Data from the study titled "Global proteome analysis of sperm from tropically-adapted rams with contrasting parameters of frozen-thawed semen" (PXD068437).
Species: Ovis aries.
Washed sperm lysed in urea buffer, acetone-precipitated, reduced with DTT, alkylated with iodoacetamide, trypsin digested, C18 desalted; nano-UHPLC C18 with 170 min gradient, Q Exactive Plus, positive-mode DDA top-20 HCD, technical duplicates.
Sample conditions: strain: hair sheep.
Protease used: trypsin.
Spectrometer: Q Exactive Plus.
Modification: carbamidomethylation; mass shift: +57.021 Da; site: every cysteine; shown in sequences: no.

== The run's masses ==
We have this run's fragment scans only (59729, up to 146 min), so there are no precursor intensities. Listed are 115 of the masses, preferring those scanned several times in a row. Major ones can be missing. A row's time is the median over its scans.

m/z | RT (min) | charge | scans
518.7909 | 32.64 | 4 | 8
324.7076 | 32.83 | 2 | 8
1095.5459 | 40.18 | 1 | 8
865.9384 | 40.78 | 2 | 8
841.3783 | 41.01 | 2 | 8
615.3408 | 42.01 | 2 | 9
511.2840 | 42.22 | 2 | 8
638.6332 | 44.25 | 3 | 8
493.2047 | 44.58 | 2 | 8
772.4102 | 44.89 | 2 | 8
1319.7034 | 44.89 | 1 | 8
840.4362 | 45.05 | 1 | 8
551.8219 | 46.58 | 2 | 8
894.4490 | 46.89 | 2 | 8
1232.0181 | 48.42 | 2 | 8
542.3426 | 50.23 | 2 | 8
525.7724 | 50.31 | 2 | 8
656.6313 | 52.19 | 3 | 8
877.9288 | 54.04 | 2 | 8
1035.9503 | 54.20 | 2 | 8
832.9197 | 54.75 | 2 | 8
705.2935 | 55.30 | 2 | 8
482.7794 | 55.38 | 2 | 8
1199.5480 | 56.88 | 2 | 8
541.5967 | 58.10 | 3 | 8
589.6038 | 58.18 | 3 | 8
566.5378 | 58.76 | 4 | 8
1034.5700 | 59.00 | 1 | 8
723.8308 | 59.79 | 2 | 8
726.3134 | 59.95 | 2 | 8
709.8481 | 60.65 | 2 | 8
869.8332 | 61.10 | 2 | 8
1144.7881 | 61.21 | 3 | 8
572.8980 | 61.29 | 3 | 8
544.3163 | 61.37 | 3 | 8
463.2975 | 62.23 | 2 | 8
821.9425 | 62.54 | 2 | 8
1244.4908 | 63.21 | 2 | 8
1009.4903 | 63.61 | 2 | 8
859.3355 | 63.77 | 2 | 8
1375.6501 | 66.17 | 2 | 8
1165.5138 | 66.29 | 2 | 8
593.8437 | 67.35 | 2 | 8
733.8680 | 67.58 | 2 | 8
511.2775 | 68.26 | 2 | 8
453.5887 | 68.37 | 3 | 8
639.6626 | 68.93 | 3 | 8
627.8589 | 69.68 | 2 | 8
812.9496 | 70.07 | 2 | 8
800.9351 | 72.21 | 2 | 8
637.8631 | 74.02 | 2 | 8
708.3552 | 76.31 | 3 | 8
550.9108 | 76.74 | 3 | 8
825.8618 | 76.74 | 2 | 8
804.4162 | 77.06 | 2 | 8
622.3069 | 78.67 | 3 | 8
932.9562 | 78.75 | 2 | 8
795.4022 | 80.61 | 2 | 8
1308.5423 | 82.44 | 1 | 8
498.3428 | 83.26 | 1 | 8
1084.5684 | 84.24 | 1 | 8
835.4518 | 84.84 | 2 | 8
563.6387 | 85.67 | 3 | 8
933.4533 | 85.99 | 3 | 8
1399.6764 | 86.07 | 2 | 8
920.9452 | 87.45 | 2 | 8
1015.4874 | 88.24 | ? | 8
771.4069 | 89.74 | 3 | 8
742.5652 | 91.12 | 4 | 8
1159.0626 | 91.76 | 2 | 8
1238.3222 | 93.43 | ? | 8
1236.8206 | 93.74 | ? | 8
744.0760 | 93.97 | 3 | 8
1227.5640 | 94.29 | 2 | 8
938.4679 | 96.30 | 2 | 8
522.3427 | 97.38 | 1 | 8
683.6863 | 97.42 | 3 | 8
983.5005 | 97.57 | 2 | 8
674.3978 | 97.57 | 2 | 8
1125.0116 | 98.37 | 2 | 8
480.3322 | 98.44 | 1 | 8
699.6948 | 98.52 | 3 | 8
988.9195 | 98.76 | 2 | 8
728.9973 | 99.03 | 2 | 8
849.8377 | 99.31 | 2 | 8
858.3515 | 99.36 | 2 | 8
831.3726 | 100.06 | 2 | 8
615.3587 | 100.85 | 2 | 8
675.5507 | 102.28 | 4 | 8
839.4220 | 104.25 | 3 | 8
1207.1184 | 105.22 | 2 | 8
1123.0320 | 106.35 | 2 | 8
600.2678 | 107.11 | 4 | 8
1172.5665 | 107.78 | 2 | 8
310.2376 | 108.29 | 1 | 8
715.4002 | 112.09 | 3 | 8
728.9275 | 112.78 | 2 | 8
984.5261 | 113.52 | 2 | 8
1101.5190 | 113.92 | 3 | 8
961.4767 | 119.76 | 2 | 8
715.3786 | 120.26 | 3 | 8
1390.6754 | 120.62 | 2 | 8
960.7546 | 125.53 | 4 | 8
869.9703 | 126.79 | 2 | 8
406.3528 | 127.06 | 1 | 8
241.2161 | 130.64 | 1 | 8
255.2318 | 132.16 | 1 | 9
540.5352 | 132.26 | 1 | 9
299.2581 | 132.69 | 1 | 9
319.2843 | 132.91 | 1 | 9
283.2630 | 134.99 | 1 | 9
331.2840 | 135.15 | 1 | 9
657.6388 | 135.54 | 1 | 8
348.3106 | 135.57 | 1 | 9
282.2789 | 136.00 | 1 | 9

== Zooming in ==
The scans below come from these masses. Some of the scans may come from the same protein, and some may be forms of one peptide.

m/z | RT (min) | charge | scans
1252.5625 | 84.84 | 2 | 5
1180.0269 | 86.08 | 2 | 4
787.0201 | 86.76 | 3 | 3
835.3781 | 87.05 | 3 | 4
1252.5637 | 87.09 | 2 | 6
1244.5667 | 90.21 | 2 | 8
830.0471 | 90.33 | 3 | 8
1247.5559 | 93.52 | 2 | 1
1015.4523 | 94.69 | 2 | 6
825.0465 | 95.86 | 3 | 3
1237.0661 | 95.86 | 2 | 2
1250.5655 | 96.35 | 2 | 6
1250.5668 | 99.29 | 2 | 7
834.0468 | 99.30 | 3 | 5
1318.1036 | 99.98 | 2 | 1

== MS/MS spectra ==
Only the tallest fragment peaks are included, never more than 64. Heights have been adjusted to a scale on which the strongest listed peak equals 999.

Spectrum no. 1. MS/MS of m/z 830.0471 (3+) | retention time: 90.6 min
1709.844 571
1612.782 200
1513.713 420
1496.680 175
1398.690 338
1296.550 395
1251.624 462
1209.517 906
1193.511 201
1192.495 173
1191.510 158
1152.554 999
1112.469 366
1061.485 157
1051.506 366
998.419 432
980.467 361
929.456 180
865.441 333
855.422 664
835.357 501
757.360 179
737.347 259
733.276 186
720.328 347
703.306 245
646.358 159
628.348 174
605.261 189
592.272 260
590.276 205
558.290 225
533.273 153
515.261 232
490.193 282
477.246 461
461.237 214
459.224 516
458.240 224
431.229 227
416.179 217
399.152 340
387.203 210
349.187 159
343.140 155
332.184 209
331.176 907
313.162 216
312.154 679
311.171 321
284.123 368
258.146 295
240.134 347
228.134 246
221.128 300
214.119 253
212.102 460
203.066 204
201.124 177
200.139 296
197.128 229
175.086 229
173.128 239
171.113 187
Fragment assignments:
y(2) +W[+15.9949]K	349.187
y(4) +GA	477.246
y(5) +D	592.272
y(6) +Q	720.328
y(7) +D	835.357
y(8) +Y	998.419
y(9) +N	1112.469
y(10) +P	1209.517
y(10)²⁺	605.261
y(11) +S	1296.550
b(2) +IG	171.113
b(3) +S	258.146
b(7)	646.358
y(2)-H2O	331.176
y(6)-NH3	703.306
y(10)-H2O	1191.510
y(10)-NH3	1192.495
b(3)-H2O	240.134
b(7)-H2O	628.348
b(10)-H2O	1061.485
int(PNYD)	490.193
int(PNYDQD)	733.276
Call: IGSIFGAWCSLSPNYDQDGAW[+15.9949]K
Reliability: likely, 75%
Source protein: Binder of sperm 1 (rsvp14, B7VBV2), if the peptide is right

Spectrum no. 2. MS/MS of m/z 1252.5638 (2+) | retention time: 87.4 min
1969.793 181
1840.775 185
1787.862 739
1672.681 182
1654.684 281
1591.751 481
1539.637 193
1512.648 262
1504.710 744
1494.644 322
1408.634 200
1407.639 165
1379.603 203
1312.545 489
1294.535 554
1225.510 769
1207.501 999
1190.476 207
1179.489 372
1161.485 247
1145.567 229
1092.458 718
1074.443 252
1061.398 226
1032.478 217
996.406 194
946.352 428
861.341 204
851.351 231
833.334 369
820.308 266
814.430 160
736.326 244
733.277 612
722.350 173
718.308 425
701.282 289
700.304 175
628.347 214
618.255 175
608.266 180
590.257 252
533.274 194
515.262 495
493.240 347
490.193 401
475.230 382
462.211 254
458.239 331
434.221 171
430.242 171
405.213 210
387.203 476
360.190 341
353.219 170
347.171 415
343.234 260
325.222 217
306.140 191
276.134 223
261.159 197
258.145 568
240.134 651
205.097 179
Fragment assignments:
y(4)	493.240
y(5) +D	608.266
y(6) +Q	736.326
y(7) +D	851.351
y(10) +PNY	1225.510
y(11) +S	1312.545
y(13) +SL	1512.648
y(14) +C	1672.681
b(3) +IGS	258.145
y(2)-H2O	347.171
y(4)-H2O	475.230
y(5)-H2O	590.257
y(6)-H2O	718.308
y(7)-H2O	833.334
y(8)-H2O	996.406
y(10)-H2O	1207.501
y(11)-H2O	1294.535
y(13)-H2O	1494.644
y(14)-H2O	1654.684
y(15)-H2O	1840.775
y(17)-NH3	1969.793
b(3)-H2O	240.134
b(4)-H2O	353.219
b(7)-H2O	628.347
b(8)-H2O	814.430
int(FG)	205.097
int(IF)	261.159
int(FGA)	276.134
int(GSIF)	405.213
int(FGAW)	462.211
int(PNYD)	490.193
int(PNYDQ)	618.255
int(PNYDQD)	733.277
Call: IGSIFGAWCSLSPNYDQDGAW[+31.9898]K
Reliability: unlikely, 35%
Source protein: Binder of sperm 1 (rsvp14, B7VBV2), if the peptide is right

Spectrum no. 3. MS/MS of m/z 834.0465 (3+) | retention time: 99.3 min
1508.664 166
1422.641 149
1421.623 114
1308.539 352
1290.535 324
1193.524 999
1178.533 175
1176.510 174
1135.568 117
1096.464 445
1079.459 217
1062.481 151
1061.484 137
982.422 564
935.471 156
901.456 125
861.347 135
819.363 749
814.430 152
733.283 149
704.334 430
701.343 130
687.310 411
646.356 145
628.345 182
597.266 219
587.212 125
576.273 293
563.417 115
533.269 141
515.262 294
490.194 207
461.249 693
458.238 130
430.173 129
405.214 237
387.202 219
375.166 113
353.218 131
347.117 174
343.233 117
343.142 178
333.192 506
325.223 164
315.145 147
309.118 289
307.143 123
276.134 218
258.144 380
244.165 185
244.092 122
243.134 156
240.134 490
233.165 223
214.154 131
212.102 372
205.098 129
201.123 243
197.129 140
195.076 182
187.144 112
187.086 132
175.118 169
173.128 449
Fragment assignments:
y(2) +WK	333.192
y(4) +GA	461.249
y(5) +D	576.273
y(6) +Q	704.334
y(7) +D	819.363
y(8) +Y	982.422
y(9) +N	1096.464
y(10) +P	1193.524
y(10)²⁺	597.266
y(11) +S[+27.9949]	1308.539
y(12) +L	1421.623
y(13) +S	1508.664
b(3) +IGS	258.144
b(7)	646.356
y(3)-NH3	387.202
y(6)-NH3	687.310
y(9)-NH3	1079.459
y(10)-NH3	1176.510
y(11)-H2O	1290.535
b(3)-H2O	240.134
b(4)-H2O	353.218
b(7)-H2O	628.345
b(8)-H2O	814.430
b(10)-H2O	1061.484
int(SI-CO)	173.128
int(SI)	201.123
int(FG)	205.098
int(PN)	212.102
int(DQ)	244.092
int(FGA)	276.134
int(GAW)	315.145
int(WC)	347.117
int(PNY)	375.166
int(GSIF)	405.214
int(DGAW)	430.173
int(S[+27.9949]PNY)	490.194
b(10)-H2O+i	1062.481
Call: IGSIFGAWCSLS[+27.9949]PNYDQDGAWK
Reliability: probable, 90%
Source protein: Binder of sperm 1 (rsvp14, B7VBV2)

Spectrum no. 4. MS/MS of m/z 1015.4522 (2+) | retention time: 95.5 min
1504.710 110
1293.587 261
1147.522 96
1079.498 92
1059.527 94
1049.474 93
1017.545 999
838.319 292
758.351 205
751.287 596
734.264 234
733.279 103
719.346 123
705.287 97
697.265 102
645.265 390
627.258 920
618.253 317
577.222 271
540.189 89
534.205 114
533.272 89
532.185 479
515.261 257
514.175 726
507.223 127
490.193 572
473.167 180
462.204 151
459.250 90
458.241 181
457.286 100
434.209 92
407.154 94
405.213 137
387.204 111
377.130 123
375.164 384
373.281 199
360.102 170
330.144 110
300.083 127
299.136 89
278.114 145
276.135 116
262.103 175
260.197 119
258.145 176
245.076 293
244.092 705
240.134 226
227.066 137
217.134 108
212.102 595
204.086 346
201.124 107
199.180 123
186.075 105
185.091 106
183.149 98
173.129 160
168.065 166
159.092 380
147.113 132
Fragment assignments:
y(2) +QD	262.103
y(3) +D	377.130
y(4) +Y	540.189
y(6) +PN	751.287
y(7) +S	838.319
b(3) +IGS	258.145
b(10)	1079.498
y(2)-H2O	244.092
y(2)-NH3	245.076
y(3)-NH3	360.102
y(6)-H2O	733.279
y(6)-NH3	734.264
b(3)-H2O	240.134
int(FGA)	276.135
int(SPN)	299.136
int(PNY)	375.164
int(GSIF)	405.213
int(YDQ)	407.154
int(PNYD)	490.193
int(PNYDQ)	618.253
immonium W	159.092
Call: IGSIFGAWCSLSPNYDQD
Reliability: probable, 85%
Source protein: Binder of sperm 1 (rsvp14, B7VBV2)

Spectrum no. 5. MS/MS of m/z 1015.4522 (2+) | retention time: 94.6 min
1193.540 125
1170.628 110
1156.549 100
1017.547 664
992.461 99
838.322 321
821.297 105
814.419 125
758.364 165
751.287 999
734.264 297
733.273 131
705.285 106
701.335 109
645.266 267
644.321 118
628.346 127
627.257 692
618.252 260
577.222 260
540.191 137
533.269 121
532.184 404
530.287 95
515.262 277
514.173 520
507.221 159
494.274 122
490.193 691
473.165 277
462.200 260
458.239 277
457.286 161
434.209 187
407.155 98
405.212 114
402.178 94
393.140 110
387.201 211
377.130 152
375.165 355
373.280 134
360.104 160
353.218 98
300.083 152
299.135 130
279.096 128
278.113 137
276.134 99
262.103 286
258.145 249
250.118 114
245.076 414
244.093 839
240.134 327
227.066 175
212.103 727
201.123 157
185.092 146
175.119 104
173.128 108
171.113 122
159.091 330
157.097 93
The same precursor as scan 4. Recurring here: that scan's b(3), y(2), y(3), y(4), y(6) and y(7).
Fragment assignments:
y(2) +QD	262.103
y(3) +D	377.130
y(4) +Y	540.191
y(6) +PN	751.287
y(7) +S	838.322
b(2) +IG	171.113
b(3) +S	258.145
b(9)	992.461
y(2)-H2O	244.093
y(2)-NH3	245.076
y(3)-NH3	360.104
y(6)-H2O	733.273
y(6)-NH3	734.264
y(7)-NH3	821.297
b(3)-H2O	240.134
b(4)-H2O	353.218
b(7)-H2O	628.346
b(8)-H2O	814.419
int(FGA)	276.134
int(SPN)	299.135
int(PNY)	375.165
int(NYD)	393.140
int(GSIF)	405.212
int(YDQ)	407.155
int(SPNY)	462.200
int(PNYD)	490.193
int(PNYDQ)	618.252
immonium W	159.091
Call: IGSIFGAWCSLSPNYDQD
Reliability: probable, 90%
Source protein: Binder of sperm 1 (rsvp14, B7VBV2)

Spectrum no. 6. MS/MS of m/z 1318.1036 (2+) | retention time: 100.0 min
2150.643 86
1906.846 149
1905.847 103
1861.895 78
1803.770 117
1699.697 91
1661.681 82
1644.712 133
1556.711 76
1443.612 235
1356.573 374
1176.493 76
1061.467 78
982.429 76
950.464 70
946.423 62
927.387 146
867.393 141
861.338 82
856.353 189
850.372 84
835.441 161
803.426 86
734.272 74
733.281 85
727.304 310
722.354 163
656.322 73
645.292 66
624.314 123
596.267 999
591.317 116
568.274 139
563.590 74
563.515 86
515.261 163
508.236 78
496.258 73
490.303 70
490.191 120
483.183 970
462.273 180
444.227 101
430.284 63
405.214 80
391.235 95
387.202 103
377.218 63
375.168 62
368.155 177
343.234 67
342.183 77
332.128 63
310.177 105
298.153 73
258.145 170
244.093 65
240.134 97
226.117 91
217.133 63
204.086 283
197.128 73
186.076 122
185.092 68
Relative to scan 4, this peptide measures about 605.30 Da heavier. Shared peaks include that scan's b(3). Shifted by that mass: that scan's y(2) to 867.393 (y(7) here), y(3) to 982.429 (y(8) here), y(6) to 1356.573 (y(11) here), y(7) to 1443.612 (y(12) here).
Fragment assignments:
y(2) +KY	310.177
y(3) +W	496.258
y(5) +GA	624.314
y(7) +QD	867.393
y(8) +D	982.429
y(11) +PNY	1356.573
y(12) +S	1443.612
y(13) +L	1556.711
y(15) +CS	1803.770
b(3) +IGS	258.145
y(7)-NH3	850.372
b(3)-H2O	240.134
Call: IGSIFGAWCSLSPNYDQDGAWKY
Reliability: probable, 85%
Source protein: Binder of sperm 1 (rsvp14, B7VBV2)

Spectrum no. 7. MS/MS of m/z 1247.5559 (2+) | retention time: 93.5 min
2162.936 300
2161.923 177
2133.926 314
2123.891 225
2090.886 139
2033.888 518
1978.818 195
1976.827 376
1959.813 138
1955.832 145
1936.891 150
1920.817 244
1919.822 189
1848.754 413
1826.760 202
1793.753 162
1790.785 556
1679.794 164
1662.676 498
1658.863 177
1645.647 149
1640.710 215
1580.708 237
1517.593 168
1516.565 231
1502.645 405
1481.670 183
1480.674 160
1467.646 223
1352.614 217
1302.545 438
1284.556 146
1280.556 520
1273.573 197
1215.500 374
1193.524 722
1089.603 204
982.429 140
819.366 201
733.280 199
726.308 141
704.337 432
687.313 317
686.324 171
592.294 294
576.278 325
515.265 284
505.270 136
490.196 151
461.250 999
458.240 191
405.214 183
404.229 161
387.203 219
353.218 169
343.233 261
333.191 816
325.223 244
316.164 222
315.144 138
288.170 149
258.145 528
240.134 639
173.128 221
Fragment assignments: -
Call: unknown

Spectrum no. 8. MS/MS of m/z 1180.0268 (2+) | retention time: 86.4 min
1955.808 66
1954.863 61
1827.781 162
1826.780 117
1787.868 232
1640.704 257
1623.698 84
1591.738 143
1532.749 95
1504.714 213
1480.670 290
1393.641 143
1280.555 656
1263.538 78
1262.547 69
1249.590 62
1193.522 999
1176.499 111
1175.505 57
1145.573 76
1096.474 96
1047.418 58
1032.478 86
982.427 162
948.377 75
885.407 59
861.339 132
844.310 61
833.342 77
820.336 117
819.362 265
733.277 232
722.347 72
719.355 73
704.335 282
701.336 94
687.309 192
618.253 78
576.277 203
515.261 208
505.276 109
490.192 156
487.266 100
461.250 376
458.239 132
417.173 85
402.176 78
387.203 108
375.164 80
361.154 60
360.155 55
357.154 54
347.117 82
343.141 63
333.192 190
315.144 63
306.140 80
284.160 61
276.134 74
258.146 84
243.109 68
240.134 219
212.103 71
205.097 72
Against scan 3, this peptide measures about 141.08 Da lighter. Recurring here: that scan's y(2), y(4), y(5), y(6), y(7), y(8), y(9) and y(10). Shifted by that mass: scan 3's y(12) to 1280.555 (y(11) here).
Fragment assignments:
y(2) +WK	333.192
y(4) +GA	461.250
y(5) +D	576.277
y(6) +Q	704.335
y(7) +D	819.362
y(8) +Y	982.427
y(9) +N	1096.474
y(10) +P	1193.522
y(11) +S	1280.555
y(12) +L	1393.641
y(13) +S	1480.670
y(14) +C	1640.704
y(15) +W	1826.780
b(3) +GSI	258.146
b(7)	719.355
b(18)	1955.808
y(6)-NH3	687.309
y(10)-H2O	1175.505
y(10)-NH3	1176.499
y(11)-H2O	1262.547
y(11)-NH3	1263.538
b(3)-H2O	240.134
b(4)-H2O	387.203
b(6)-H2O	515.261
b(7)-H2O	701.336
int(FG)	205.097
int(PN)	212.103
int(FGA)	276.134
int(GAW)	315.144
int(CSL-H2O)	343.141
int(WC)	347.117
int(CSL)	361.154
int(PNY)	375.164
int(PNYD)	490.192
int(PNYDQ)	618.253
int(PNYDQD)	733.277
y(15)+i	1827.781
Call: GSIFGAWCSLSPNYDQDGAWK
Reliability: confident, 99%
Source protein: Binder of sperm 1 (rsvp14, B7VBV2)

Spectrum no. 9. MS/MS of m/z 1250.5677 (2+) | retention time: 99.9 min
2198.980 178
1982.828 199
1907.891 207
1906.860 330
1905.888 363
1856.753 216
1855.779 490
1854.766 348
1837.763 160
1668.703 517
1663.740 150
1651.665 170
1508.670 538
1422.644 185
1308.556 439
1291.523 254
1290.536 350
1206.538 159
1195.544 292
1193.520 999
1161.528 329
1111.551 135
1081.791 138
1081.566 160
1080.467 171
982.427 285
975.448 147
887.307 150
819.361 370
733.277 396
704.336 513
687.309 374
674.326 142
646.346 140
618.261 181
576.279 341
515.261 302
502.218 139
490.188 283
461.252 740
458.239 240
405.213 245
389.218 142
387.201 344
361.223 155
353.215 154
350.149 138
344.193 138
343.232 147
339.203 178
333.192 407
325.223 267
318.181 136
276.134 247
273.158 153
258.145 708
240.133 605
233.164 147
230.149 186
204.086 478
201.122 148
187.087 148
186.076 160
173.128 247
Same neutral mass as scan 3, in a different charge state. The peaks in common include that scan's y(4), y(5), y(6), y(7), y(8), y(10), y(11) and y(13).
Fragment assignments:
y(2) +WK	333.192
y(4) +GA	461.252
y(5) +D	576.279
y(6) +Q	704.336
y(7) +D	819.361
y(8) +Y	982.427
y(10) +PN	1193.520
y(11) +S[+27.9949]	1308.556
y(13) +SL	1508.670
y(14) +C	1668.703
y(15) +W	1854.766
y(17) +GA	1982.828
b(3) +IGS	258.145
b(7)	646.346
y(3)-NH3	387.201
y(6)-NH3	687.309
y(11)-H2O	1290.536
y(11)-NH3	1291.523
y(14)-NH3	1651.665
y(15)-NH3	1837.763
b(3)-H2O	240.133
b(4)-H2O	353.215
b(15)-H2O	1663.740
b(17)-H2O	1906.860
a(3)	230.149
int(SI-CO)	173.128
int(SI)	201.122
int(FGA)	276.134
int(IFG)	318.181
int(IFGA)	389.218
int(GSIF)	405.213
int(PNYDQD)	733.277
y(15)+i	1855.779
Call: IGSIFGAWCSLS[+27.9949]PNYDQDGAWK
Reliability: probable, 90%
Source protein: Binder of sperm 1 (rsvp14, B7VBV2)

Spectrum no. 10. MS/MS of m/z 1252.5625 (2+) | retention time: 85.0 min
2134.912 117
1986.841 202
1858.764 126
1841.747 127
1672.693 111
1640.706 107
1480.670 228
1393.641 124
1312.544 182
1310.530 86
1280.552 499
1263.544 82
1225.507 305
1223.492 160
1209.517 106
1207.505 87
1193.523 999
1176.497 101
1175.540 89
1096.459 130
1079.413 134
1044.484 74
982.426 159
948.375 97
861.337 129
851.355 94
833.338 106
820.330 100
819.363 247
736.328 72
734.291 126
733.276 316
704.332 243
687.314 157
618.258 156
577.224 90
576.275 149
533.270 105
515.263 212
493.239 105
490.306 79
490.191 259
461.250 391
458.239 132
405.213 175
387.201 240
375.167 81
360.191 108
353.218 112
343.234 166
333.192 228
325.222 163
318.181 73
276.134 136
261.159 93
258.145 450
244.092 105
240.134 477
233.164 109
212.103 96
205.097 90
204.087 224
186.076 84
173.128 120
Against scan 9, the neutral mass is about 3.99 Da heavier. Shared peaks include that scan's b(3), y(2), y(4), y(5), y(6), y(7), y(8) and y(10). Moved by the same mass: that scan's y(15) to 1858.764, y(17) to 1986.841.
Fragment assignments:
y(2) +WK	333.192
y(4) +GA	461.250
y(5) +D	576.275
y(6) +Q	704.332
y(7) +D	819.363
y(8) +Y	982.426
y(9) +N	1096.459
y(10) +P	1193.523
y(11) +S	1280.552
y(12) +L	1393.641
y(13) +S	1480.670
y(14) +C	1640.706
y(15) +W[+31.9898]	1858.764
y(17) +GA	1986.841
b(3) +IGS	258.145
y(3)-NH3	387.201
y(6)-NH3	687.314
y(10)-NH3	1176.497
y(15)-NH3	1841.747
b(3)-H2O	240.134
b(4)-H2O	353.218
int(FG)	205.097
int(PN)	212.103
int(IF-CO)	233.164
int(DQ)	244.092
int(IF)	261.159
int(FGA)	276.134
int(IFG)	318.181
int(PNY)	375.167
int(GSIF)	405.213
int(PNYD)	490.191
int(PNYDQD)	733.276
Call: IGSIFGAW[+31.9898]CSLSPNYDQDGAWK
Reliability: probable, 90%
Source protein: Binder of sperm 1 (rsvp14, B7VBV2)

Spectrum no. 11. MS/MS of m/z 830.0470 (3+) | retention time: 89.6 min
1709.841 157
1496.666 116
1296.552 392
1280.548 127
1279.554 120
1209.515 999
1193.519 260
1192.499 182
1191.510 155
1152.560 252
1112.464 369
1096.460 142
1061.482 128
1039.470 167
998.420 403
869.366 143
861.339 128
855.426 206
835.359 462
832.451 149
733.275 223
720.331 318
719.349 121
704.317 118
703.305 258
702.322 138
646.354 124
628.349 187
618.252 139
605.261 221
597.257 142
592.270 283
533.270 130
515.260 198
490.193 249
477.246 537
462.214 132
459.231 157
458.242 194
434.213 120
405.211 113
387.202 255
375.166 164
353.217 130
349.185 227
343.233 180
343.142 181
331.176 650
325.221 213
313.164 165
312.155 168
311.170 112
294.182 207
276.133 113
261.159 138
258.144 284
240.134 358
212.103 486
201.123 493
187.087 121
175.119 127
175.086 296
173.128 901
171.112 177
Compared with scan 3, the neutral mass is about 12.00 Da lighter. Recurring here: that scan's b(3) and b(7). Shifted by that mass: that scan's y(11) to 1296.552, y(13) to 1496.666.
Fragment assignments:
y(2) +W[+15.9949]K	349.185
y(4) +GA	477.246
y(5) +D	592.270
y(6) +Q	720.331
y(7) +D	835.359
y(8) +Y	998.420
y(9) +N	1112.464
y(10) +P	1209.515
y(10)²⁺	605.261
y(11) +S	1296.552
y(13) +SL	1496.666
b(2) +IG	171.112
b(3) +S	258.144
b(7)	646.354
y(2)-H2O	331.176
y(4)-H2O	459.231
y(6)-H2O	702.322
y(6)-NH3	703.305
y(10)-H2O	1191.510
y(10)-NH3	1192.499
b(3)-H2O	240.134
b(4)-H2O	353.217
b(7)-H2O	628.349
b(10)-H2O	1061.482
int(SI-CO)	173.128
int(SI)	201.123
int(PN)	212.103
int(IF)	261.159
int(FGA)	276.133
int(PNY)	375.166
int(GSIF)	405.211
int(FGAW)	462.214
int(PNYD)	490.193
int(PNYDQ)	618.252
int(PNYDQD)	733.275
Call: IGSIFGAWCSLSPNYDQDGAW[+15.9949]K
Reliability: likely, 75%
Source protein: Binder of sperm 1 (rsvp14, B7VBV2), if the peptide is right

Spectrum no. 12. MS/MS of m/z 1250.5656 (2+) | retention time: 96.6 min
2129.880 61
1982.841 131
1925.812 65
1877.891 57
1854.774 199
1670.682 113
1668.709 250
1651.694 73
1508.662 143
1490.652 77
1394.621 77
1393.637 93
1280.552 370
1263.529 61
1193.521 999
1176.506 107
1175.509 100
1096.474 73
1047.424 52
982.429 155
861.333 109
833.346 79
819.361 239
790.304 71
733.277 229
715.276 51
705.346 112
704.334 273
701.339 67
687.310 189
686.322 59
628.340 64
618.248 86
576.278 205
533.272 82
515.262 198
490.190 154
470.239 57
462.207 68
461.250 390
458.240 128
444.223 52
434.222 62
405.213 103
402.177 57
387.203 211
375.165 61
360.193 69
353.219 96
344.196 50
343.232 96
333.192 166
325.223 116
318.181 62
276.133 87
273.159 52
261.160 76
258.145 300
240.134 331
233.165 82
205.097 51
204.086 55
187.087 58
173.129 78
The same neutral mass as scan 3, at another charge, but 3 min earlier. A modification may sit on another residue here, which would move the fragments between the two sites. Shared peaks include scan 3's y(4), y(5), y(6), y(7), y(8), y(9), y(10) and y(13).
Fragment assignments:
y(2) +WK	333.192
y(4) +GA	461.250
y(5) +D	576.278
y(6) +Q	704.334
y(7) +D	819.361
y(8) +Y	982.429
y(9) +N	1096.474
y(10) +P	1193.521
y(11) +S	1280.552
y(12) +L	1393.637
y(13) +S[+27.9949]	1508.662
y(14) +C	1668.709
y(15) +W	1854.774
y(16) +A	1925.812
y(17) +G	1982.841
b(3) +IGS	258.145
y(3)-NH3	387.203
y(4)-NH3	444.223
y(6)-H2O	686.322
y(6)-NH3	687.310
y(10)-H2O	1175.509
y(11)-NH3	1263.529
y(13)-H2O	1490.652
b(3)-H2O	240.134
b(4)-H2O	353.219
b(7)-H2O	628.340
int(FG)	205.097
int(IF-CO)	233.165
int(IF)	261.160
int(FGA)	276.133
int(IFG)	318.181
int(PNY)	375.165
int(GSIF)	405.213
int(PNYD)	490.190
int(PNYDQ)	618.248
int(PNYDQD)	733.277
y(10)-H2O+i	1176.506
Call: IGSIFGAWCS[+27.9949]LSPNYDQDGAWK
Reliability: probable, 90%
Source protein: Binder of sperm 1 (rsvp14, B7VBV2)

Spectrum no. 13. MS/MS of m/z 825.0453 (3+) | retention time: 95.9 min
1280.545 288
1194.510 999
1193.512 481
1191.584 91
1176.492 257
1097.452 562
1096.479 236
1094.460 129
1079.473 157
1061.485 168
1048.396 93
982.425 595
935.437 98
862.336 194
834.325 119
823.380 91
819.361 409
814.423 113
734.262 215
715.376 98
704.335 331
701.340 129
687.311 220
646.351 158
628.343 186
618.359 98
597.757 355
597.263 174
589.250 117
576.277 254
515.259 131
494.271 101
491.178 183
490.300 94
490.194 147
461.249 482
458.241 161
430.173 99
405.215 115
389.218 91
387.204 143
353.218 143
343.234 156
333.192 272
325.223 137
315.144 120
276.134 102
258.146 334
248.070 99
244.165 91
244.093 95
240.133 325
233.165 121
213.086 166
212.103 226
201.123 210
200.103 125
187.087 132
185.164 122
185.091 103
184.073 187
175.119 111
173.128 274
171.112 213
Fragment assignments:
y(2) +WK	333.192
y(4) +GA	461.249
y(5) +D	576.277
y(6) +Q	704.335
y(7) +D	819.361
y(8) +Y	982.425
y(10) +PN	1193.512
y(10)²⁺	597.263
y(11) +S	1280.545
b(2) +IG	171.112
b(3) +S	258.146
b(7)	646.351
y(3)-NH3	387.204
y(6)-NH3	687.311
y(10)-NH3	1176.492
b(3)-H2O	240.133
b(4)-H2O	353.218
b(7)-H2O	628.343
b(8)-H2O	814.423
b(10)-H2O	1061.485
a(7)	618.359
int(SI-CO)	173.128
int(SP)	185.091
int(SI)	201.123
int(PN)	212.103
int(DQ)	244.093
int(CS)	248.070
int(FGA)	276.134
int(GAW)	315.144
int(IFGA)	389.218
int(GSIF)	405.215
int(DGAW)	430.173
int(PNYD)	490.194
y(10)+i	1194.510
Call: IGSIFGAWCSLSPNYDQDGAWK isolated at M+1
Reliability: possible, 55%
Close rivals: IGSIFGAWCSLSPN[+0.9840]YDQDGAWK (unlikely, 35%)
Source protein: Binder of sperm 1 (rsvp14, B7VBV2)

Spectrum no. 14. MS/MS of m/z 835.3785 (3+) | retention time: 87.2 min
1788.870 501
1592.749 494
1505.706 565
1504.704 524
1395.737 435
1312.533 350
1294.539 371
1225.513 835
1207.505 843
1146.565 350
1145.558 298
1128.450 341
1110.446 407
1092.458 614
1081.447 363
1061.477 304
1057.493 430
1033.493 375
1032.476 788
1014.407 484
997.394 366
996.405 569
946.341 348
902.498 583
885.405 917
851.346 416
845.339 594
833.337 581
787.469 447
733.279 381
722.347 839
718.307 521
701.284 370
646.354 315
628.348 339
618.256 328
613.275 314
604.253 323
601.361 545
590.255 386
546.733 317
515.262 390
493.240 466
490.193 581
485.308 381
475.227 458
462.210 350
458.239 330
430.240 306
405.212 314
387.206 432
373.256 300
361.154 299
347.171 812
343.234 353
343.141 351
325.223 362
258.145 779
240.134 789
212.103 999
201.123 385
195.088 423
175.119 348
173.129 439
Fragment assignments:
y(4)	493.240
y(7) +DQD	851.346
y(8) +Y	1014.407
y(9) +N	1128.450
y(10) +P	1225.513
y(11) +S	1312.533
b(3) +IGS	258.145
b(7)	646.354
y(2)-H2O	347.171
y(4)-H2O	475.227
y(5)-H2O	590.255
y(6)-H2O	718.307
y(7)-H2O	833.337
y(8)-H2O	996.405
y(8)-NH3	997.394
y(9)-H2O	1110.446
y(10)-H2O	1207.505
y(10)-H2O²⁺	604.253
y(11)-H2O	1294.539
b(3)-H2O	240.134
b(7)-H2O	628.348
b(10)-H2O	1061.477
int(CSL-H2O)	343.141
int(CSL)	361.154
int(GSIF)	405.212
int(FGAW)	462.210
int(PNYD)	490.193
int(PNYDQD)	733.279
Call: IGSIFGAWCSLSPNYDQDGAW[+31.9898]K
Reliability: possible, 40%
Source protein: Binder of sperm 1 (rsvp14, B7VBV2), if the peptide is right

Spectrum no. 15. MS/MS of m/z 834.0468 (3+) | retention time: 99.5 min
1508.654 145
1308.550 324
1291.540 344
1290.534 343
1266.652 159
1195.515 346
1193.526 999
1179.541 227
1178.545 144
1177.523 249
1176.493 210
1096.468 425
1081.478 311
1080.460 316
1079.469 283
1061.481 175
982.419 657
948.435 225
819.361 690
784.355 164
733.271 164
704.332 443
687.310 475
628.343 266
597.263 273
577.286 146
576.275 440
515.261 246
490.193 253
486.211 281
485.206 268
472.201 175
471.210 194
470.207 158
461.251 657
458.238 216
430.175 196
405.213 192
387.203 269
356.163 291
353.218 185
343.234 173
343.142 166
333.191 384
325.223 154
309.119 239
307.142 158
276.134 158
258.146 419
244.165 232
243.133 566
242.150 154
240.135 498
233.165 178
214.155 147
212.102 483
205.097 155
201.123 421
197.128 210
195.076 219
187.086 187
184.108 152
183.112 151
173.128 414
Same precursor as scan 3 and at about the same time. Recurring here: scan 3's y(6), y(7), y(8), y(9), y(10), y(10)²⁺, y(11) and y(13).
Fragment assignments:
y(2) +WK	333.191
y(4) +GA	461.251
y(5) +D	576.275
y(6) +Q	704.332
y(7) +D	819.361
y(8) +Y	982.419
y(9) +N	1096.468
y(10) +P	1193.526
y(10)²⁺	597.263
y(11) +S[+27.9949]	1308.550
y(13) +SL	1508.654
b(3) +IGS	258.146
y(3)-NH3	387.203
y(6)-NH3	687.310
y(10)-NH3	1176.493
y(11)-H2O	1290.534
y(11)-NH3	1291.540
b(3)-H2O	240.135
b(4)-H2O	353.218
b(7)-H2O	628.343
b(10)-H2O	1061.481
int(SI-CO)	173.128
int(SI-H2O)	183.112
int(PN-CO)	184.108
int(SI)	201.123
int(FG)	205.097
int(PN)	212.102
int(FGA)	276.134
int(GSIF)	405.213
int(S[+27.9949]PNY)	490.193
int(PNYDQD)	733.271
Call: IGSIFGAWCSLS[+27.9949]PNYDQDGAWK
Reliability: probable, 90%
Source protein: Binder of sperm 1 (rsvp14, B7VBV2)

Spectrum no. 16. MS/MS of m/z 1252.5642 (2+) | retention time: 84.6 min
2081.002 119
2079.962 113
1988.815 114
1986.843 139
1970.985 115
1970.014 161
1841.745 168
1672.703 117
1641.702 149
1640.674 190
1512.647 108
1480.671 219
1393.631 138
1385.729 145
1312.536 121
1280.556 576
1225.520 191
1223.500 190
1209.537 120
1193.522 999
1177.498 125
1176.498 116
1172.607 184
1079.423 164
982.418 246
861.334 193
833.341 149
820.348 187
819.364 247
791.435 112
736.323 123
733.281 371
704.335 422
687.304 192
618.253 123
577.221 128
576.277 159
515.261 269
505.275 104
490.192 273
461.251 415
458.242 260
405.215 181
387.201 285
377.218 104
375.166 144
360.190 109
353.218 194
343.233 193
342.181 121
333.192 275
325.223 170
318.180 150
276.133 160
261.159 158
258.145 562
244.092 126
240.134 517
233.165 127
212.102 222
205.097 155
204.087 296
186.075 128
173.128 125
Same precursor as scan 10 and at about the same time. The peaks in common include scan 10's y(6), y(7), y(8), y(10), y(11), y(12), y(13) and y(17).
Fragment assignments:
y(2) +WK	333.192
y(4) +GA	461.251
y(5) +D	576.277
y(6) +Q	704.335
y(7) +D	819.364
y(8) +Y	982.418
y(10) +PN	1193.522
y(11) +S	1280.556
y(12) +L	1393.631
y(13) +S	1480.671
y(17)	1986.843
b(3) +IGS	258.145
y(3)-NH3	387.201
y(6)-NH3	687.304
y(10)-NH3	1176.498
y(15)-NH3	1841.745
b(3)-H2O	240.134
b(4)-H2O	353.218
int(FG)	205.097
int(PN)	212.102
int(IF-CO)	233.165
int(DQ)	244.092
int(IF)	261.159
int(FGA)	276.133
int(IFG)	318.180
int(PNY)	375.166
int(GSIF)	405.215
int(PNYD)	490.192
int(PNYDQ)	618.253
int(PNYDQD)	733.281
y(10)-NH3+i	1177.498
Call: IGSIFGAW[+31.9898]CSLSPNYDQDGAWK
Reliability: probable, 85%
Source protein: Binder of sperm 1 (rsvp14, B7VBV2)

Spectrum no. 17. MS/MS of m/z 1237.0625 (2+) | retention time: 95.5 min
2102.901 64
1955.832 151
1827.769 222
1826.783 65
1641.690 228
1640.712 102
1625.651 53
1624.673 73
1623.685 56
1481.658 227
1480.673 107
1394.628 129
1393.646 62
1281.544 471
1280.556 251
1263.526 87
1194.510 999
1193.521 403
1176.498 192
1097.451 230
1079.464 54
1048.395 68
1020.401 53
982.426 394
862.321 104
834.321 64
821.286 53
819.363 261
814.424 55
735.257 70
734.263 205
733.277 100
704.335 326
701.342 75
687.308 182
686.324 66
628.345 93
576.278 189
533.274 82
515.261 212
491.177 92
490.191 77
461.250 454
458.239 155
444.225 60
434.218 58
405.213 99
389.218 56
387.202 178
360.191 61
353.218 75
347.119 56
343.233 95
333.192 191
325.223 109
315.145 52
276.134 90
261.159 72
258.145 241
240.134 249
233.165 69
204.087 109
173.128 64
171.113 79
Compared with scan 12, this peptide measures about 27.01 Da lighter. Recurring here: that scan's b(3), y(2), y(4), y(5), y(6), y(7) and y(8). Moved by the same mass: that scan's y(13) to 1481.658, y(14) to 1641.690, y(15) to 1827.769, y(17) to 1955.832.
Fragment assignments:
y(2) +WK	333.192
y(4) +GA	461.250
y(5) +D	576.278
y(6) +Q	704.335
y(7) +D	819.363
y(8) +Y	982.426
y(9) +N[+0.9840]	1097.451
y(10) +P	1194.510
y(11) +S	1281.544
y(12) +L	1394.628
y(13) +S	1481.658
y(14) +C	1641.690
y(15) +W	1827.769
y(17) +GA	1955.832
y(18) +F	2102.901
b(2) +IG	171.113
b(3) +S	258.145
y(3)-NH3	387.202
y(4)-NH3	444.225
y(6)-H2O	686.324
y(6)-NH3	687.308
y(10)-H2O	1176.498
y(11)-H2O	1263.526
y(14)-H2O	1623.685
y(14)-NH3	1624.673
b(3)-H2O	240.134
b(4)-H2O	353.218
b(7)-H2O	628.345
b(8)-H2O	814.424
int(IF-CO)	233.165
int(IF)	261.159
int(FGA)	276.134
int(GAW)	315.145
int(WC)	347.119
int(IFGA)	389.218
int(GSIF)	405.213
int(PN[+0.9840]YD)	491.177
int(PN[+0.9840]YDQD)	734.263
Call: IGSIFGAWCSLSPN[+0.9840]YDQDGAWK
Reliability: confident, 99%
Source protein: Binder of sperm 1 (rsvp14, B7VBV2)

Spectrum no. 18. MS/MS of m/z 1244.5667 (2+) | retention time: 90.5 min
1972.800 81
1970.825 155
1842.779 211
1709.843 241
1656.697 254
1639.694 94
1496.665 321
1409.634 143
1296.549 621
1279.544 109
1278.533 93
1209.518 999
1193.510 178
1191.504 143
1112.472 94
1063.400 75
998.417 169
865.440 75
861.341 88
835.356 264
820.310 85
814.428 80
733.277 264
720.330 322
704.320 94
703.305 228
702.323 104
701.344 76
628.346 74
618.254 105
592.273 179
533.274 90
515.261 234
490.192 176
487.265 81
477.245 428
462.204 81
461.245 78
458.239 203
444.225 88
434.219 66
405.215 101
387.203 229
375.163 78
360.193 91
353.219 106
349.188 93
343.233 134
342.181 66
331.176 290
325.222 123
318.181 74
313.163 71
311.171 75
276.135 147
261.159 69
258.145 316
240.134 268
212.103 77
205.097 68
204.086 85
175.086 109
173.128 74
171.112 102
Compared with scan 12, the neutral mass is about 12.00 Da lighter. Shared peaks include scan 12's b(3). Shifted by that mass: scan 12's y(13) to 1496.665, y(14) to 1656.697, y(15) to 1842.779, y(17) to 1970.825.
Fragment assignments:
y(2) +W[+15.9949]K	349.188
y(4) +GA	477.245
y(5) +D	592.273
y(6) +Q	720.330
y(7) +D	835.356
y(8) +Y	998.417
y(9) +N	1112.472
y(10) +P	1209.518
y(11) +S	1296.549
y(12) +L	1409.634
y(13) +S	1496.665
y(14) +C	1656.697
y(15) +W	1842.779
y(17) +GA	1970.825
b(2) +IG	171.112
b(3) +S	258.145
y(2)-H2O	331.176
y(6)-H2O	702.323
y(6)-NH3	703.305
y(10)-H2O	1191.504
y(11)-H2O	1278.533
b(3)-H2O	240.134
b(4)-H2O	353.219
b(7)-H2O	628.346
b(8)-H2O	814.428
int(FG)	205.097
int(PN)	212.103
int(IF)	261.159
int(FGA)	276.135
int(IFG)	318.181
int(PNY)	375.163
int(GSIF)	405.215
int(PNYD)	490.192
int(PNYDQ)	618.254
int(PNYDQD)	733.277
y(11)-H2O+i	1279.544
Call: IGSIFGAWCSLSPNYDQDGAW[+15.9949]K
Reliability: likely, 75%
Source protein: Binder of sperm 1 (rsvp14, B7VBV2), if the peptide is right

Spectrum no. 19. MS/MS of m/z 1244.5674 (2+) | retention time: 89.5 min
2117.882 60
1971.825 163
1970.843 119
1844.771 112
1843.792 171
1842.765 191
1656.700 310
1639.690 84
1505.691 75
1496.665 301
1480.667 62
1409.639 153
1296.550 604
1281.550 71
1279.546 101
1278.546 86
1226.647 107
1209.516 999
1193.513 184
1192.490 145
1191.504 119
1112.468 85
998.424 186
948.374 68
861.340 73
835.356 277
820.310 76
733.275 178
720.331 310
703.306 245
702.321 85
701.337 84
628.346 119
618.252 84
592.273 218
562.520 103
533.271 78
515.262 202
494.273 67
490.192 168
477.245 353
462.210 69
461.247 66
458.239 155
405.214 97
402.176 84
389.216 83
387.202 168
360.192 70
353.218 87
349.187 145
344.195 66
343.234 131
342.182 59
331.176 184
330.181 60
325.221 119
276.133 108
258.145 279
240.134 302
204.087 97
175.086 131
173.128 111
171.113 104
Against scan 12, this peptide measures about 12.00 Da lighter. Shared peaks include that scan's b(3). Moved by the same mass: that scan's y(13) to 1496.665, y(14) to 1656.700, y(15) to 1842.765, y(17) to 1970.843.
Fragment assignments:
y(2) +W[+15.9949]K	349.187
y(4) +GA	477.245
y(5) +D	592.273
y(6) +Q	720.331
y(7) +D	835.356
y(8) +Y	998.424
y(9) +N	1112.468
y(10) +P	1209.516
y(11) +S	1296.550
y(12) +L	1409.639
y(13) +S	1496.665
y(14) +C	1656.700
y(15) +W	1842.765
y(17) +GA	1970.843
b(2) +IG	171.113
b(3) +S	258.145
y(2)-H2O	331.176
y(6)-H2O	702.321
y(6)-NH3	703.306
y(10)-H2O	1191.504
y(10)-NH3	1192.490
y(11)-H2O	1278.546
b(3)-H2O	240.134
b(4)-H2O	353.218
b(7)-H2O	628.346
int(FGA)	276.133
int(IFGA)	389.216
int(GSIF)	405.214
int(PNYD)	490.192
int(PNYDQ)	618.252
int(PNYDQD)	733.275
y(11)-H2O+i	1279.546
Call: IGSIFGAWCSLSPNYDQDGAW[+15.9949]K
Reliability: likely, 75%
Source protein: Binder of sperm 1 (rsvp14, B7VBV2), if the peptide is right

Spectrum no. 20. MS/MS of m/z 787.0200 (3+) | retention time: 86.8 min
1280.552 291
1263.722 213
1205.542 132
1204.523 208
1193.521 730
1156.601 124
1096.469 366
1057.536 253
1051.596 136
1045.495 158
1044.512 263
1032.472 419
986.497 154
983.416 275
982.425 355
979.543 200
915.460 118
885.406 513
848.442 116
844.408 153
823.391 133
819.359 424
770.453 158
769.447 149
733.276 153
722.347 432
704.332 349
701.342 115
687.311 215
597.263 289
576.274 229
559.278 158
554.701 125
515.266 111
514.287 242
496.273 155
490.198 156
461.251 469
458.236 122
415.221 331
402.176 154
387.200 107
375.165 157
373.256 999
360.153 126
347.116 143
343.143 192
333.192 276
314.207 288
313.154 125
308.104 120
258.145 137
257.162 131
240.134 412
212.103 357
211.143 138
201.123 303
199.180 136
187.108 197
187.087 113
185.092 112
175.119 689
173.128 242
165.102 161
Same neutral mass as scan 8, in a different charge state and at about the same time. Recurring here: scan 8's y(4), y(5), y(6), y(7), y(8), y(9), y(10) and y(11).
Fragment assignments:
y(2) +WK	333.192
y(4) +GA	461.251
y(5) +D	576.274
y(6) +Q	704.332
y(7) +D	819.359
y(8) +Y	982.425
y(9) +N	1096.469
y(10) +P	1193.521
y(10)²⁺	597.263
y(11) +S	1280.552
b(3) +GSI	258.145
y(6)-NH3	687.311
b(3)-H2O	240.134
b(4)-H2O	387.200
b(6)-H2O	515.266
b(7)-H2O	701.342
int(PNY)	375.165
int(PNYDQD)	733.276
Call: GSIFGAWCSLSPNYDQDGAWK
Reliability: confident, 99%
Source protein: Binder of sperm 1 (rsvp14, B7VBV2)

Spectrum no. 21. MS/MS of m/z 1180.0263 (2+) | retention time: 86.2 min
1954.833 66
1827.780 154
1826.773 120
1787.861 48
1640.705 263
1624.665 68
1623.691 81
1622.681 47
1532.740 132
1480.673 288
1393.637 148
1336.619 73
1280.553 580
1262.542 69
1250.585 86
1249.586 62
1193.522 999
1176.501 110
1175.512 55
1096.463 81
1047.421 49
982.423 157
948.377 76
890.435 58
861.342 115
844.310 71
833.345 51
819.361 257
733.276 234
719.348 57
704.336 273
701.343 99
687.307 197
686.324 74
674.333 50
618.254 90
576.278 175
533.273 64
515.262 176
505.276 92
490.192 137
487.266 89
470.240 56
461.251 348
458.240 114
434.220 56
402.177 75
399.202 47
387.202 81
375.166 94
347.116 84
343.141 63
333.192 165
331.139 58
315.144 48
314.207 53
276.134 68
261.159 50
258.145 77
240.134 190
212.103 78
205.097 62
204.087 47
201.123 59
The same neutral mass as scan 20, in a different charge state. Shared peaks include scan 20's y(4), y(5), y(6), y(7), y(8), y(9), y(10) and y(11).
Fragment assignments:
y(2) +WK	333.192
y(4) +GA	461.251
y(5) +D	576.278
y(6) +Q	704.336
y(7) +D	819.361
y(8) +Y	982.423
y(9) +N	1096.463
y(10) +P	1193.522
y(11) +S	1280.553
y(12) +L	1393.637
y(13) +S	1480.673
y(14) +C	1640.705
y(15) +W	1826.773
y(17) +GA	1954.833
b(3) +GSI	258.145
b(6) +FGA	533.273
b(7) +W	719.348
y(6)-H2O	686.324
y(6)-NH3	687.307
y(10)-H2O	1175.512
y(10)-NH3	1176.501
y(11)-H2O	1262.542
y(14)-H2O	1622.681
b(3)-H2O	240.134
b(4)-H2O	387.202
b(6)-H2O	515.262
b(7)-H2O	701.343
a(6)	505.276
int(SI)	201.123
int(FG)	205.097
int(PN)	212.103
int(IF)	261.159
int(FGA)	276.134
int(GAW)	315.144
int(WC)	347.116
int(PNY)	375.166
int(PNYD)	490.192
int(PNYDQ)	618.254
int(PNYDQD)	733.276
y(14)-H2O+i	1623.691
y(15)+i	1827.780
Call: GSIFGAWCSLSPNYDQDGAWK
Reliability: confident, 99%
Source protein: Binder of sperm 1 (rsvp14, B7VBV2)

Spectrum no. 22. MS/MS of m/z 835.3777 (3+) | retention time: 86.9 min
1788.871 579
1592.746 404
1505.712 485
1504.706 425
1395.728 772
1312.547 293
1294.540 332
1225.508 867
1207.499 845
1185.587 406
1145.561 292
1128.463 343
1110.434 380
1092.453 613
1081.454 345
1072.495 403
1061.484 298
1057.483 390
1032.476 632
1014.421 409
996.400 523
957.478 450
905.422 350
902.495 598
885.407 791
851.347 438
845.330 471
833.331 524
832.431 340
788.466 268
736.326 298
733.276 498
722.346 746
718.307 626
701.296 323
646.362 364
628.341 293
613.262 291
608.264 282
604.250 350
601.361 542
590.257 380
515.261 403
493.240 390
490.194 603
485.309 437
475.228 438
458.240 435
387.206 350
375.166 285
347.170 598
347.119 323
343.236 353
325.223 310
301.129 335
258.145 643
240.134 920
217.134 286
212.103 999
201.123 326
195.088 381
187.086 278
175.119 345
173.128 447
Against scan 9, the neutral mass is about 3.99 Da heavier. Recurring here: that scan's b(3) and b(7). Moved by the same mass: that scan's y(11) to 1312.547.
Fragment assignments:
y(4)	493.240
y(5) +D	608.264
y(6) +Q	736.326
y(7) +D	851.347
y(8) +Y	1014.421
y(9) +N	1128.463
y(10) +P	1225.508
y(10)²⁺	613.262
y(11) +S	1312.547
b(3) +IGS	258.145
b(7)	646.362
b(8) +W	832.431
y(2)-H2O	347.170
y(4)-H2O	475.228
y(5)-H2O	590.257
y(6)-H2O	718.307
y(7)-H2O	833.331
y(8)-H2O	996.400
y(9)-H2O	1110.434
y(10)-H2O	1207.499
y(10)-H2O²⁺	604.250
y(11)-H2O	1294.540
b(3)-H2O	240.134
b(7)-H2O	628.341
b(10)-H2O	1061.484
int(PNY)	375.166
int(PNYD)	490.194
int(PNYDQD)	733.276
Call: IGSIFGAWCSLSPNYDQDGAW[+31.9898]K
Reliability: probable, 85%
Source protein: Binder of sperm 1 (rsvp14, B7VBV2)

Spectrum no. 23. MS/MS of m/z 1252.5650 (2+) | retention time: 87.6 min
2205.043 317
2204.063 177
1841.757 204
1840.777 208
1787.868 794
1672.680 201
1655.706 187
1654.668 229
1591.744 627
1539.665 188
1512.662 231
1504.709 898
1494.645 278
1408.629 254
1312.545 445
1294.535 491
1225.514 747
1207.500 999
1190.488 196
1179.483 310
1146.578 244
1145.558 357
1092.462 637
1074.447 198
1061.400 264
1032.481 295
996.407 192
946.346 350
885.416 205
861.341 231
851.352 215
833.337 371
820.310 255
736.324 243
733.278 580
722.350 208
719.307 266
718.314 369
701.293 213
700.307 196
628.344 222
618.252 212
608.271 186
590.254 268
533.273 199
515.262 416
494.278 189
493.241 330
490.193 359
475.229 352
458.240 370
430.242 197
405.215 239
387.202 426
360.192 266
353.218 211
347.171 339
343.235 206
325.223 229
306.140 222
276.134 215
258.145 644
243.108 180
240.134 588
Fragment assignments:
y(4)	493.241
y(5) +D	608.271
y(6) +Q	736.324
y(7) +D	851.352
y(10) +PNY	1225.514
y(11) +S	1312.545
y(13) +SL	1512.662
y(14) +C	1672.680
b(3) +IGS	258.145
y(2)-H2O	347.171
y(4)-H2O	475.229
y(5)-H2O	590.254
y(6)-H2O	718.314
y(7)-H2O	833.337
y(8)-H2O	996.407
y(10)-H2O	1207.500
y(11)-H2O	1294.535
y(13)-H2O	1494.645
y(14)-H2O	1654.668
y(15)-H2O	1840.777
y(15)-NH3	1841.757
b(3)-H2O	240.134
b(4)-H2O	353.218
b(7)-H2O	628.344
int(FGA)	276.134
int(GSIF)	405.215
int(PNYD)	490.193
int(PNYDQ)	618.252
int(PNYDQD)	733.278
Call: IGSIFGAWCSLSPNYDQDGAW[+31.9898]K
Reliability: possible, 40%
Source protein: Binder of sperm 1 (rsvp14, B7VBV2), if the peptide is right

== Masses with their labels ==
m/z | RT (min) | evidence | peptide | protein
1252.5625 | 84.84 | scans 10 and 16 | IGSIFGAW[+31.9898]CSLSPNYDQDGAWK | rsvp14
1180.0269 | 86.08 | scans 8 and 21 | GSIFGAWCSLSPNYDQDGAWK | rsvp14
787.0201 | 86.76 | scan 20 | GSIFGAWCSLSPNYDQDGAWK | rsvp14
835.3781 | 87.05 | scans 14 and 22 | IGSIFGAWCSLSPNYDQDGAW[+31.9898]K | rsvp14
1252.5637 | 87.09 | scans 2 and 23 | IGSIFGAWCSLSPNYDQDGAW[+31.9898]K (only a guess) | rsvp14, if the peptide is right
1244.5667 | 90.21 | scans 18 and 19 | IGSIFGAWCSLSPNYDQDGAW[+15.9949]K (uncertain) | rsvp14, if the peptide is right
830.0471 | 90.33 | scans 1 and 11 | IGSIFGAWCSLSPNYDQDGAW[+15.9949]K (uncertain) | rsvp14, if the peptide is right
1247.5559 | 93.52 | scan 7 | unknown | -
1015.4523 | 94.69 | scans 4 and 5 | IGSIFGAWCSLSPNYDQD | rsvp14
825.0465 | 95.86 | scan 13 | IGSIFGAWCSLSPNYDQDGAWK isolated at M+1 (uncertain) | rsvp14
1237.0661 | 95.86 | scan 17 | IGSIFGAWCSLSPN[+0.9840]YDQDGAWK | rsvp14
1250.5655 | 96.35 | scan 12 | IGSIFGAWCS[+27.9949]LSPNYDQDGAWK | rsvp14
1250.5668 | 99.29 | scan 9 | IGSIFGAWCSLS[+27.9949]PNYDQDGAWK | rsvp14
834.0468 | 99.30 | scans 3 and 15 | IGSIFGAWCSLS[+27.9949]PNYDQDGAWK | rsvp14
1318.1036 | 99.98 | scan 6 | IGSIFGAWCSLSPNYDQDGAWKY | rsvp14

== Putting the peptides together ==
- Scans 3, 4, 5, 6, 8, 9, 10, 12, 13, 15, 16, 17, 20, 21 and 22: 4 peptides of Binder of sperm 1 (rsvp14, B7VBV2). These scans cover residues 106-128 of its 129 residues. Scans 1, 2, 11, 14, 18, 19 and 23 may belong here too.